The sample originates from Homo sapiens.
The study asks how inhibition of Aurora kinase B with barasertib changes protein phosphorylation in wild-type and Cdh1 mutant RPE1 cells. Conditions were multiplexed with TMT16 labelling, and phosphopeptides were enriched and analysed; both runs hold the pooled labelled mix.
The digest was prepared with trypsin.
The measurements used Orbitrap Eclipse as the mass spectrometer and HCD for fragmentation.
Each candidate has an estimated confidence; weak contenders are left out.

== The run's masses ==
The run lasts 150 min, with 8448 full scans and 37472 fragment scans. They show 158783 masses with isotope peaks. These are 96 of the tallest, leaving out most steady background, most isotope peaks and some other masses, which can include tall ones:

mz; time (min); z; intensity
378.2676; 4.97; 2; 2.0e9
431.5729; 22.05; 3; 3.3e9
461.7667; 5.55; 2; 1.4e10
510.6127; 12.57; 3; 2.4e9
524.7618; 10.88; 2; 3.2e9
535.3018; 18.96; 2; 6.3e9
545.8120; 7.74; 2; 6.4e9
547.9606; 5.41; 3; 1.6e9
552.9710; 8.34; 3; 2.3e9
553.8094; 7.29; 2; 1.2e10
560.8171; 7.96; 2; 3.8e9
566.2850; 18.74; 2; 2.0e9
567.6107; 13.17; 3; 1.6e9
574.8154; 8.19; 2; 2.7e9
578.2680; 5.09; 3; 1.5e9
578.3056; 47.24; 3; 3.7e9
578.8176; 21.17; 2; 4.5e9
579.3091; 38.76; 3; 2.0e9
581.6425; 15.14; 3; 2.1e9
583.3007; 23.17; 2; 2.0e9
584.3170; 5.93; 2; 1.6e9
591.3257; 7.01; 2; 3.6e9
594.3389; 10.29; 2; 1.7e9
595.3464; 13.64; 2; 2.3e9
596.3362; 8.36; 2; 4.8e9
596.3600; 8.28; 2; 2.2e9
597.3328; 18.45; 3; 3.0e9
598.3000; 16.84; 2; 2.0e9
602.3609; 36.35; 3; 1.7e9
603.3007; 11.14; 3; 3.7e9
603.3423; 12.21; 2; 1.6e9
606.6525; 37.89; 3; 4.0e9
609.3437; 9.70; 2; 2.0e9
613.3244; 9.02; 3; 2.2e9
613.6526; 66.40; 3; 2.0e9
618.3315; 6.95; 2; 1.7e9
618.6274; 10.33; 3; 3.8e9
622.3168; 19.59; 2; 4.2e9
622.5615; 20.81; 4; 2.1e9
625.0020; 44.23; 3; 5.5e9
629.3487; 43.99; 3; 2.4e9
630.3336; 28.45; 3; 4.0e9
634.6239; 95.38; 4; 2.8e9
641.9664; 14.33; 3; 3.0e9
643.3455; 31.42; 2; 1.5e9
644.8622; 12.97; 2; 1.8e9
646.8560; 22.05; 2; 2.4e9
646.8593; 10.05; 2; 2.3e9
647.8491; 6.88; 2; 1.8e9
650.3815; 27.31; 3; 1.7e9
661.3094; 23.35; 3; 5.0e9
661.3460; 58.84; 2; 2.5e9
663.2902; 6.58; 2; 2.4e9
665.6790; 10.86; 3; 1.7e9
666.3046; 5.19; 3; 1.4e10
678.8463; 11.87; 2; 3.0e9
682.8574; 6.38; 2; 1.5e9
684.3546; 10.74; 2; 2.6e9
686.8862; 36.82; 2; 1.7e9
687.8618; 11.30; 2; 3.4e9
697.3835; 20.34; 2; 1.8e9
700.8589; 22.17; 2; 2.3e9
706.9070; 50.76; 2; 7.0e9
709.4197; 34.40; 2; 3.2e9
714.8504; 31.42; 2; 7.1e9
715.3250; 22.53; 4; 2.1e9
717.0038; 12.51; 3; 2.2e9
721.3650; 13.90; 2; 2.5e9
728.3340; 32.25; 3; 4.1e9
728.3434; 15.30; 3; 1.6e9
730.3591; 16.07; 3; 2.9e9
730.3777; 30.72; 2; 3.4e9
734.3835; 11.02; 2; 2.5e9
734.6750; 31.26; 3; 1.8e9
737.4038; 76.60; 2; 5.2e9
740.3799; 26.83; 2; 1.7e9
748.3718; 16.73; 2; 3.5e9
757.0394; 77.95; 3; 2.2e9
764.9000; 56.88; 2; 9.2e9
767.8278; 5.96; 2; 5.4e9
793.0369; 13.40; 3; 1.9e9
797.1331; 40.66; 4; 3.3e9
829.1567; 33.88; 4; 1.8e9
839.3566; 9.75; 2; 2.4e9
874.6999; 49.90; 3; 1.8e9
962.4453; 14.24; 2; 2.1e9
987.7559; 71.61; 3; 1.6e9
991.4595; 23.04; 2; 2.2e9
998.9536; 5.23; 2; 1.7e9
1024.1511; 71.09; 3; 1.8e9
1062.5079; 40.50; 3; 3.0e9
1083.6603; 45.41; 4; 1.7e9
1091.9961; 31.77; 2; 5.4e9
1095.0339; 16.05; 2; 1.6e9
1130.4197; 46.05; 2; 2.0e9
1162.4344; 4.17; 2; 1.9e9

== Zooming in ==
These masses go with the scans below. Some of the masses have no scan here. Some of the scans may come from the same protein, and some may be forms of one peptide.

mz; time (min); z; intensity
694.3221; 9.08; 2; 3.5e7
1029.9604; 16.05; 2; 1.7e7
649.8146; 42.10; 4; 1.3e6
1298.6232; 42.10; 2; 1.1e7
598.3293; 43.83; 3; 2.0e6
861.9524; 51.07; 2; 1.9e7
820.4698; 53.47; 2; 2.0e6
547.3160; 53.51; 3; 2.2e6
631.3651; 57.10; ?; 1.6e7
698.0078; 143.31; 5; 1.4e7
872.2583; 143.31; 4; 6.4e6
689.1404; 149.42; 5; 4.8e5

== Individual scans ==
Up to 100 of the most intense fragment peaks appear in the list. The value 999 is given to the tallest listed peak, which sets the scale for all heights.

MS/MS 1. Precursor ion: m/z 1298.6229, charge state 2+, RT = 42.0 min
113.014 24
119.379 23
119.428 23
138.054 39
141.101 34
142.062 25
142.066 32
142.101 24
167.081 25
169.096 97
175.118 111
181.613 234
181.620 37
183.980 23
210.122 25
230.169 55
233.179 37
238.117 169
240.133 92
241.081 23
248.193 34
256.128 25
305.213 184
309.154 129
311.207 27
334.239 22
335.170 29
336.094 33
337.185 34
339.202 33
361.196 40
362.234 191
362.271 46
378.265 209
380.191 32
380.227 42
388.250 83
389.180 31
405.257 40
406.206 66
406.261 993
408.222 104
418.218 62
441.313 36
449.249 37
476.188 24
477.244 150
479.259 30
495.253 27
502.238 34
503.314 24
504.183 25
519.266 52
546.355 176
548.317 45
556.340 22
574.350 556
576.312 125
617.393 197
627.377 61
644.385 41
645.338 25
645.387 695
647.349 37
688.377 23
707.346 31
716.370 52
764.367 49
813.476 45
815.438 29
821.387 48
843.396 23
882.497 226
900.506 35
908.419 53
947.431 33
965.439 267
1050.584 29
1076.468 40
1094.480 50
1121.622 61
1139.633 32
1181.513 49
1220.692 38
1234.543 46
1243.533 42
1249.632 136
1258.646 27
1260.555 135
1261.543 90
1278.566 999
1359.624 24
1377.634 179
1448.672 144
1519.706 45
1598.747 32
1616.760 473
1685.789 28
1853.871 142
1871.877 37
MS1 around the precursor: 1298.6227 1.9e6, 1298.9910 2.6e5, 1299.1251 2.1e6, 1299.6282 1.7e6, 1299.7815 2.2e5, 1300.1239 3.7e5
Ions assigned: y1 (175.118), y2 (361.196), y3 (418.218), y4 (519.266), y6 (707.346), y7 (764.367), y8 (821.387), y9 (908.419), y10 (965.439), y11 (1094.480), y12 (1181.513), y13 (1278.566), y14 (1377.634), y15 (1448.672), y16 (1519.706), y17 (1616.760), b1 (406.261), b2 (503.314), b3 (574.350), b4 (645.387), b6 (813.476), y4-17 (502.238), y10-18 (947.431), y11-18 (1076.468), y13-18 (1260.555), y13-17 (1261.543), y14-18 (1359.624), y17-18 (1598.747), y18-98 (1685.789), y18-98^2 (843.396), y20-98 (1853.871), b3-18 (556.340), b4-18 (627.377), b7-98 (882.497), b9-98 (1050.584), b10-98 (1121.622), b11-98 (1220.692), b18-18 (1871.877), a1 (378.265), a3 (546.355), a4 (617.393), p-98^2 (1249.632), int. PA-28 (141.101), int. PA (169.096), int. PAA (240.133), int. PAS[+79.9663] (336.094), int. PAAP (337.185), int. PAAV (339.202), int. PAAPA (408.222), int. PAS[+79.9663]PA (504.183), cleaved tag (305.213)
Suggested sequence: [+304.2071]-TPAAPAS[+79.9663]PAAVPSEGSGGSTTGWR
P(correct): 0.99
Lower-ranked matches: nothing close

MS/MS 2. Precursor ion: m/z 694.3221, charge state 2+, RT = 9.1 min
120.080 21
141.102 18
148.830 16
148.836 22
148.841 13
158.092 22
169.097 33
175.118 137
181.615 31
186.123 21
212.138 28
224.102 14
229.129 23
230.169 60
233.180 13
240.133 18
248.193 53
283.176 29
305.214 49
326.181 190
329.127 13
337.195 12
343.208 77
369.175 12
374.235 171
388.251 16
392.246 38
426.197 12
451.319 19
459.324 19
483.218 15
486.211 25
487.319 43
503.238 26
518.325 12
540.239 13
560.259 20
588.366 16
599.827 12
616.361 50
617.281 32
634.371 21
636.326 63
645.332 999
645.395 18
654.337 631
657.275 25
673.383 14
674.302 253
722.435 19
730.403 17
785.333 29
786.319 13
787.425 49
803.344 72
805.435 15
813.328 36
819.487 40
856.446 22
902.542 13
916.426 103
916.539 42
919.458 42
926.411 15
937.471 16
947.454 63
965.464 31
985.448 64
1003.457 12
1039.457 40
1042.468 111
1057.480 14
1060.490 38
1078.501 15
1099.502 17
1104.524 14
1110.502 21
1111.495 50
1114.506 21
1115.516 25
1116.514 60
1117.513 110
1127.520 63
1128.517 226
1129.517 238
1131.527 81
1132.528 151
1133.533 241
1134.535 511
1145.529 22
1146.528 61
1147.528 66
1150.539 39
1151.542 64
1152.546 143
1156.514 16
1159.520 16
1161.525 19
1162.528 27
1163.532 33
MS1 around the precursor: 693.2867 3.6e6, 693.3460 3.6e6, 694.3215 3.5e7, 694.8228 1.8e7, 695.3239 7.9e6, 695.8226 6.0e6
Ions assigned: y1 (175.118), y3 (343.208), y4 (503.238), y5 (560.259), y6 (617.281), y7 (674.302), y8 (803.344), y9 (916.426), y1-17 (158.092), y2-17 (229.129), y3-17 (326.181), y4-17 (486.211), y7-17 (657.275), y8-18 (785.333), y8-17 (786.319), b2-98 (487.319), b3-98 (616.361), b4-98 (673.383), b5-98 (730.403), b6-98 (787.425), b7-98 (947.454), p-98^2 (645.332), int. C[+57.0215]PA (329.127), cleaved tag (305.214)
Suggested sequence: [+304.2071]-S[+79.9663]LEGGGC[+57.0215]PAR
P(correct): 0.99
Lower-ranked matches: nothing close

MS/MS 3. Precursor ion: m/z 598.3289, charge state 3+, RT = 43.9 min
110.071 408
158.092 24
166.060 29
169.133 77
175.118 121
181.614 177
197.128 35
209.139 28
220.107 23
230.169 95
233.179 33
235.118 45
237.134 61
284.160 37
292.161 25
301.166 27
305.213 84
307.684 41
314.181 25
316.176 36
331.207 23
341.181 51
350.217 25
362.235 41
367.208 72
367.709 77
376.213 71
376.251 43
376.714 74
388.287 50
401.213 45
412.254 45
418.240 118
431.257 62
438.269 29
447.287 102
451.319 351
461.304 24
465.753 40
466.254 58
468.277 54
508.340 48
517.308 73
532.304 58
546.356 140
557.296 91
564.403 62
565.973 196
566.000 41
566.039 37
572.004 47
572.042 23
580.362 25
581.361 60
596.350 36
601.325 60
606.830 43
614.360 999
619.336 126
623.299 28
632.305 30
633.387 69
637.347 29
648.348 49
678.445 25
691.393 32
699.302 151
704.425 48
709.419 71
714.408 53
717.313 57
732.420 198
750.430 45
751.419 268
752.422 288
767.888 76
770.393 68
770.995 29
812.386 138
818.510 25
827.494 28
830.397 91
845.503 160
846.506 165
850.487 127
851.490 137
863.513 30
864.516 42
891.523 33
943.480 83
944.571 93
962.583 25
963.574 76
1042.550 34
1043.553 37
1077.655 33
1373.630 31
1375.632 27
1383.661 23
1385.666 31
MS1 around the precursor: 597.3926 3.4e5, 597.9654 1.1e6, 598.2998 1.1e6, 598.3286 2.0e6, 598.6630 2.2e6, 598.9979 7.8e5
Ions assigned: y1 (175.118), y3 (331.207), y4 (418.240), y5 (517.308), y6 (614.360), y6^2 (307.684), y7 (751.419), y7^2 (376.213), y8 (850.487), y9 (963.574), b1 (362.235), b4 (717.313), b5 (830.397), b6 (943.480), b7 (1042.550), y1-17 (158.092), y3-17 (314.181), y4-17 (401.213), y6-18 (596.350), y7-18^2 (367.208), b2-98 (431.257), b3-98 (532.304), b4-98 (619.336), b4-18 (699.302), b5-98 (732.420), b5-18 (812.386), b6-98 (845.503), b7-98 (944.571), int. PV-28 (169.133), int. PV (197.128), int. VH-28 (209.139), int. HP (235.118), int. VH (237.134), int. PVS (284.160), int. PVSG (341.181), int. LVH (350.217), Imm-H (110.071), cleaved tag (305.213), b6-98 13C (846.506), y8 13C (851.490), b7 13C (1043.553)
Suggested sequence: [+304.2071]-GS[+79.9663]TSLLVHPVSGVR
P(correct): 0.90
Lower-ranked matches: [+304.2071]-GST[+79.9663]SLLVHPVSGVR, probability 0.05
The peaks do not settle the modification site.

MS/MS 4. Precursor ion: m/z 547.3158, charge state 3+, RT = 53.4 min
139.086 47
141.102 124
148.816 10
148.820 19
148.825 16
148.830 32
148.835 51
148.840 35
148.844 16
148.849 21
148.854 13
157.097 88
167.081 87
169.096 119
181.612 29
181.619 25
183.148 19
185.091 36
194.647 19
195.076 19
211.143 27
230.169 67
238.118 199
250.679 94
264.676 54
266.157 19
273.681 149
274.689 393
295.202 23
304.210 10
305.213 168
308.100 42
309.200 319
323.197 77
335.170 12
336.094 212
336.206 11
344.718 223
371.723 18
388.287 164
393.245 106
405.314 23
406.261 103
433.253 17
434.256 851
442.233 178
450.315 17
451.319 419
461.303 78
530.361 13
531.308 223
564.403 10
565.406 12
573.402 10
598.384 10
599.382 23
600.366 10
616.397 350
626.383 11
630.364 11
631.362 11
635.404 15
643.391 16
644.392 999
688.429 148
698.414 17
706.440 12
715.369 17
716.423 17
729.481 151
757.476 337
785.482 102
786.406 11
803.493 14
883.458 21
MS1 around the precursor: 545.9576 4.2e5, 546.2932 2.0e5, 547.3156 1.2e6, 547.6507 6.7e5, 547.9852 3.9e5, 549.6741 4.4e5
Ions assigned: y1 (451.319), y2^2 (274.689), y3 (715.369), y4 (786.406), y5 (883.458), y5^2 (442.233), b1 (434.256), b2 (531.308), b3 (644.392), b4 (757.476), y2-18 (530.361), y3-98^2 (309.200), y4-98 (688.429), y4-98^2 (344.718), y5-98 (785.482), y5-98^2 (393.245), b3-18 (626.383), a1 (406.261), a3 (616.397), a4 (729.481), int. PA-28 (141.102), int. PA (169.096), int. PL-28 (183.148), int. PL (211.143), int. PAS[+79.9663] (336.094), cleaved tag (305.213)
Suggested sequence: [+304.2071]-EPLIPAS[+79.9663]PK[+304.2071]
P(correct): 0.99
Lower-ranked matches: nothing close

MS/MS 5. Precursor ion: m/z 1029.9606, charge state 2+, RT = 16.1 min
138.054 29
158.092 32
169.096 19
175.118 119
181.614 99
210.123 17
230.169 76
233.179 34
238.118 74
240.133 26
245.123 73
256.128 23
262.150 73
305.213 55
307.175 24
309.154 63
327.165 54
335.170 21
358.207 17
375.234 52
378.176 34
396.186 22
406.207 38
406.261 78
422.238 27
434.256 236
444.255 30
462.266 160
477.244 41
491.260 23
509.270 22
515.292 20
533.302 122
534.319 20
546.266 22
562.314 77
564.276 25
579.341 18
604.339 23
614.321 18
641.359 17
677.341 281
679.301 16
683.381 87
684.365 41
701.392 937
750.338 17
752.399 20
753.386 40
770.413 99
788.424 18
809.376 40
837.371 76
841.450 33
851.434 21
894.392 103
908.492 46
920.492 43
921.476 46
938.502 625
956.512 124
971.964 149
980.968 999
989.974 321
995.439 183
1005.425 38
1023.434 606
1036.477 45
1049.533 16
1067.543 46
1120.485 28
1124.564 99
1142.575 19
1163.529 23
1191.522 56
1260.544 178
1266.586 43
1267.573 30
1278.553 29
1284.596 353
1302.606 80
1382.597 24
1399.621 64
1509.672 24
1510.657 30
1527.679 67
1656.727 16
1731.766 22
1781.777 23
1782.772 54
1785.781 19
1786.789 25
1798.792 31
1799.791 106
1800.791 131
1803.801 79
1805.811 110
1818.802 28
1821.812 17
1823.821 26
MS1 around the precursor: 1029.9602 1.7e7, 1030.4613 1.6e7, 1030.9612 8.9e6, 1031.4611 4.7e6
Ions assigned: y1 (175.118), y2 (262.150), y3 (375.234), y4 (462.266), y5 (533.302), y6 (604.339), y7 (701.392), y10 (1036.477), b1 (434.256), b2 (562.314), b3 (677.341), b4 (837.371), b5 (894.392), b6 (1023.434), b7 (1120.485), b8 (1191.522), y1-17 (158.092), y2-17 (245.123), y3-17 (358.207), y4-18 (444.255), y5-18 (515.292), y7-18 (683.381), y7-17 (684.365), y8-98 (770.413), y9-98 (841.450), y10-98 (938.502), y11-98 (1067.543), y12-98 (1124.564), y13-98 (1284.596), y14-98 (1399.621), y15-98 (1527.679), b6-18 (1005.425), b9-98 (1260.544), a1 (406.261), a2 (534.319), a4 (809.376), a6 (995.439), a8 (1163.529), p-98^2 (980.968), int. PA (169.096), int. PAA (240.133), int. PAAS (327.165), cleaved tag (305.213)
Suggested sequence: [+304.2071]-EQDC[+57.0215]GEPAS[+79.9663]PAASISR
P(correct): 0.99
Lower-ranked matches: nothing close

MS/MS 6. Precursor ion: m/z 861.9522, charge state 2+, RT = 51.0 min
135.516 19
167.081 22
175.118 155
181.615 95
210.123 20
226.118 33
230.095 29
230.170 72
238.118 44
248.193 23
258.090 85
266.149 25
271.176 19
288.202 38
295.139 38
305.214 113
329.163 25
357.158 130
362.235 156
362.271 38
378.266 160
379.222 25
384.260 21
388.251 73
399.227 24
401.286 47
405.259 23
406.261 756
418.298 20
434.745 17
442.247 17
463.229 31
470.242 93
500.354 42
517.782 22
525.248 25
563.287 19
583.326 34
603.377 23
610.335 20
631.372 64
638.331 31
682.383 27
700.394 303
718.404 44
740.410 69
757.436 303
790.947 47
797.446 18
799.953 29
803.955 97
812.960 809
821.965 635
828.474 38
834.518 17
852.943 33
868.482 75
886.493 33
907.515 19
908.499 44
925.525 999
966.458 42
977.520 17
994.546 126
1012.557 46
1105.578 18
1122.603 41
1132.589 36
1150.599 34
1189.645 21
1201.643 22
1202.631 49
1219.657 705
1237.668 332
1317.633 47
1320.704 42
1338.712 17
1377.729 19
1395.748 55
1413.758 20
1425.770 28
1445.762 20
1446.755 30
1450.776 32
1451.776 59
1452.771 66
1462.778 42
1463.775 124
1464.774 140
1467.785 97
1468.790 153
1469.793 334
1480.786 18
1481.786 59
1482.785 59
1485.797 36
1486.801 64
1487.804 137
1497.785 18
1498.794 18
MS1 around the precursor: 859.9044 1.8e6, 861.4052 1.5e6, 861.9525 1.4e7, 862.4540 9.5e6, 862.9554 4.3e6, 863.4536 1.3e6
Ions assigned: y1 (175.118), y2 (288.202), y3 (401.286), y4 (500.354), y6 (757.436), y6^2 (379.222), y7 (828.474), y8 (925.525), y11 (1317.633), b1 (406.261), b3 (631.372), b6 (966.458), y2-17 (271.176), y3-17 (384.260), y6-17 (740.410), y8-17 (908.499), y9-98 (994.546), y10-98 (1122.603), y11-98 (1219.657), y11-98^2 (610.335), b4-98 (700.394), b5-98 (797.446), b6-98 (868.482), a1 (378.266), a3 (603.377), p-98^2 (812.960), p-18^2 (852.943), int. PQ (226.118), int. PC[+57.0215]-28 (230.095), int. PC[+57.0215] (258.090), int. PAP (266.149), int. PC[+57.0215]V (357.158), int. PC[+57.0215]VL (470.242), int. PAPC[+57.0215]V (525.248), int. PC[+57.0215]VLL (583.326), int. PAPC[+57.0215]VL (638.331), cleaved tag (305.214)
Suggested sequence: [+304.2071]-TPQS[+79.9663]PAPC[+57.0215]VLLR
P(correct): 0.99
Lower-ranked matches: nothing close

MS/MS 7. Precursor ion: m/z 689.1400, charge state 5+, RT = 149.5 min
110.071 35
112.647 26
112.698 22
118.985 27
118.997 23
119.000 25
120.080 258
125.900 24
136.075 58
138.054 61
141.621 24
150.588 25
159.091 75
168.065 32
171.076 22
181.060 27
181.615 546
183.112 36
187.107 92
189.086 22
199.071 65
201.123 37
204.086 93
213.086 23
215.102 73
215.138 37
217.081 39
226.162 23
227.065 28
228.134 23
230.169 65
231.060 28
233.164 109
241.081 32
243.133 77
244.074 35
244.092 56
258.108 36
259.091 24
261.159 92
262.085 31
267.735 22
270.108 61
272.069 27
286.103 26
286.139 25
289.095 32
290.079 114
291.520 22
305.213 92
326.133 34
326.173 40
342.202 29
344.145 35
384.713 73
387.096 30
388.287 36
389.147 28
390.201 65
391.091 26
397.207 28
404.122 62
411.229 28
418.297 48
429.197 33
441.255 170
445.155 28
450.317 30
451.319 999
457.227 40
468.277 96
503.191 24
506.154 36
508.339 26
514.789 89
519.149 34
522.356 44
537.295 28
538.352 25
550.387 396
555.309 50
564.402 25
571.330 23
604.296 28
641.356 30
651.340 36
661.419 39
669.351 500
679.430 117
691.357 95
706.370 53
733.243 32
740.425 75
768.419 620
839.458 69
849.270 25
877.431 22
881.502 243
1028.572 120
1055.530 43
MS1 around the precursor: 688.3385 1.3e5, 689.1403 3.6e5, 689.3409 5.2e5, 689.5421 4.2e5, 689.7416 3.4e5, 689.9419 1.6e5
Ions assigned: y1 (451.319), y1^2 (226.162), y2 (550.387), y3 (679.430), y4 (839.458), y6 (1055.530), b1 (468.277), b2 (555.309), b3 (669.351), b4 (768.419), b5 (881.502), b6 (1028.572), y3-18 (661.419), y4-18^2 (411.229), b2-18 (537.295), b3-18 (651.340), a3 (641.356), a4 (740.425), int. VD-28 (187.107), int. SE-28 (189.086), int. SE-18 (199.071), int. VD (215.102), int. LE-28 (215.138), int. SE (217.081), int. DD (231.060), int. IF-28 (233.164), int. LE (243.133), int. QD (244.092), int. IF (261.159), int. EC[+57.0215]-28 (262.085), int. EC[+57.0215]-18 (272.069), int. DVA (286.139), int. C[+57.0215]Q (289.095), int. EC[+57.0215] (290.079), int. EVD-18 (326.133), int. LEV (342.202), int. EVD (344.145), int. C[+57.0215]EV (389.147), int. FLE (390.201), int. DDC[+57.0215] (391.091), int. DC[+57.0215]Q (404.122), int. VDVD (429.197), int. DVDD (445.155), int. LEVD (457.227), int. C[+57.0215]QDV (503.191), int. SEC[+57.0215]E (506.154), int. DDC[+57.0215]Q (519.149), Imm-F (120.080), Imm-Y (136.075), cleaved tag (305.213)
Suggested sequence: [+304.2071]-YSNVIFLEVDVDDC[+57.0215]QDVASEC[+57.0215]EVK[+304.2071]
P(correct): 0.90
Lower-ranked matches: nothing close

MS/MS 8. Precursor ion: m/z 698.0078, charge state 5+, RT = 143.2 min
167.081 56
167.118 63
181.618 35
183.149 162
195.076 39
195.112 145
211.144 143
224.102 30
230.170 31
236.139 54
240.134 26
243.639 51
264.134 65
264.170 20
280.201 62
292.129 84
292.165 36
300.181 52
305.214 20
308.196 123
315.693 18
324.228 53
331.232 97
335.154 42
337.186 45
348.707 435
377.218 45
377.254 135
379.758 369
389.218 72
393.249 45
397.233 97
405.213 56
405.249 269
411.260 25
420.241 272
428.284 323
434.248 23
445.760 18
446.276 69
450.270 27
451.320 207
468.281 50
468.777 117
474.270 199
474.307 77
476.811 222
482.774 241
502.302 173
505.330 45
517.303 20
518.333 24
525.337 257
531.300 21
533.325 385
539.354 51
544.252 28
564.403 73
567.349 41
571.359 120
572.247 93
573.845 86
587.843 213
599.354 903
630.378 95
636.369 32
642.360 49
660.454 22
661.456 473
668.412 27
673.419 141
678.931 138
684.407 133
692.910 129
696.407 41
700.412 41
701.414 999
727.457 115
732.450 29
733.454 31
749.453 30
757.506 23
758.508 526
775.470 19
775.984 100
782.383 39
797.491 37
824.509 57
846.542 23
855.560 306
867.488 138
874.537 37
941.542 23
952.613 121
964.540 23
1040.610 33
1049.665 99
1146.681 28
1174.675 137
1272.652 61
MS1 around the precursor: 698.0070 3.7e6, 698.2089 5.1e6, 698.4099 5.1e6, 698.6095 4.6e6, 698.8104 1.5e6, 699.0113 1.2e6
Ions assigned: y1 (451.320), y2 (564.403), y3 (661.456), y3^2 (331.232), y4 (758.508), y4^2 (379.758), y5 (855.560), y5^2 (428.284), y6 (952.613), y6^2 (476.811), y7 (1049.665), y7^2 (525.337), y10^2 (678.931), y11^2 (727.457), y12^2 (775.984), y13^2 (824.509), b1 (420.241), b2 (533.325), b3 (630.378), b4 (701.414), b9 (1272.652), b6-98 (867.488), b7-98 (964.540), b9-98 (1174.675), a2 (505.330), a4 (673.419), int. PP-28 (167.118), int. IP-28 (183.149), int. PP (195.112), int. IP (211.144), int. PPP (292.165), int. PPL (308.196), int. LPL (324.228), int. PPPP (389.218), int. PPLP (405.249), int. PLLS (411.260), int. PLLSG (468.281), int. PPPPL (502.302), int. PPLPL (518.333), int. PLLSGV (567.349), int. PS[+79.9663]PPL (572.247), int. PPPPPL (599.354), cleaved tag (305.214)
Suggested sequence: [+304.2071]-DIPAPS[+79.9663]PPLPLLSGVPPPPPLPPPPPIK[+304.2071]
P(correct): 0.99
Lower-ranked matches: nothing close

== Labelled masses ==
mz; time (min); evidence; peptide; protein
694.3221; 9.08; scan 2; [+304.2071]-S[+79.9663]LEGGGC[+57.0215]PAR; FHOD1
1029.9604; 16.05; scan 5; [+304.2071]-EQDC[+57.0215]GEPAS[+79.9663]PAASISR; FZD6
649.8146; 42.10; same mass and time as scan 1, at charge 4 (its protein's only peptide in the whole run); [+304.2071]-TPAAPAS[+79.9663]PAAVPSEGSGGSTTGWR; CENPB (rests on one peptide)
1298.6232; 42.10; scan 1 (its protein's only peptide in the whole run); [+304.2071]-TPAAPAS[+79.9663]PAAVPSEGSGGSTTGWR; CENPB (rests on one peptide)
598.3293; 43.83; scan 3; [+304.2071]-GS[+79.9663]TSLLVHPVSGVR (site uncertain); FZD6
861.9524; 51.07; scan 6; [+304.2071]-TPQS[+79.9663]PAPC[+57.0215]VLLR; FHOD1
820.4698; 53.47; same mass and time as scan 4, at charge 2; [+304.2071]-EPLIPAS[+79.9663]PK[+304.2071]; FHOD1
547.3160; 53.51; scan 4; [+304.2071]-EPLIPAS[+79.9663]PK[+304.2071]; FHOD1
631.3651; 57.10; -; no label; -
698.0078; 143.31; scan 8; [+304.2071]-DIPAPS[+79.9663]PPLPLLSGVPPPPPLPPPPPIK[+304.2071]; FHOD1
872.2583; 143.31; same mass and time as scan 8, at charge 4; [+304.2071]-DIPAPS[+79.9663]PPLPLLSGVPPPPPLPPPPPIK[+304.2071]; FHOD1
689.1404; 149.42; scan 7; [+304.2071]-YSNVIFLEVDVDDC[+57.0215]QDVASEC[+57.0215]EVK[+304.2071]; TXN

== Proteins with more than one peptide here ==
- Scans 2, 4, 6 and 8: 4 peptides of FH1/FH2 domain-containing protein 1 (FHOD1, Q9Y613). These scans cover residues 367-376, 495-506, 517-525 and 568-595 of its 1164 residues.
- Scans 3 and 5: 2 peptides of Frizzled-6 (FZD6, O60353). These scans cover residues 612-627 and 682-695 of its 706 residues.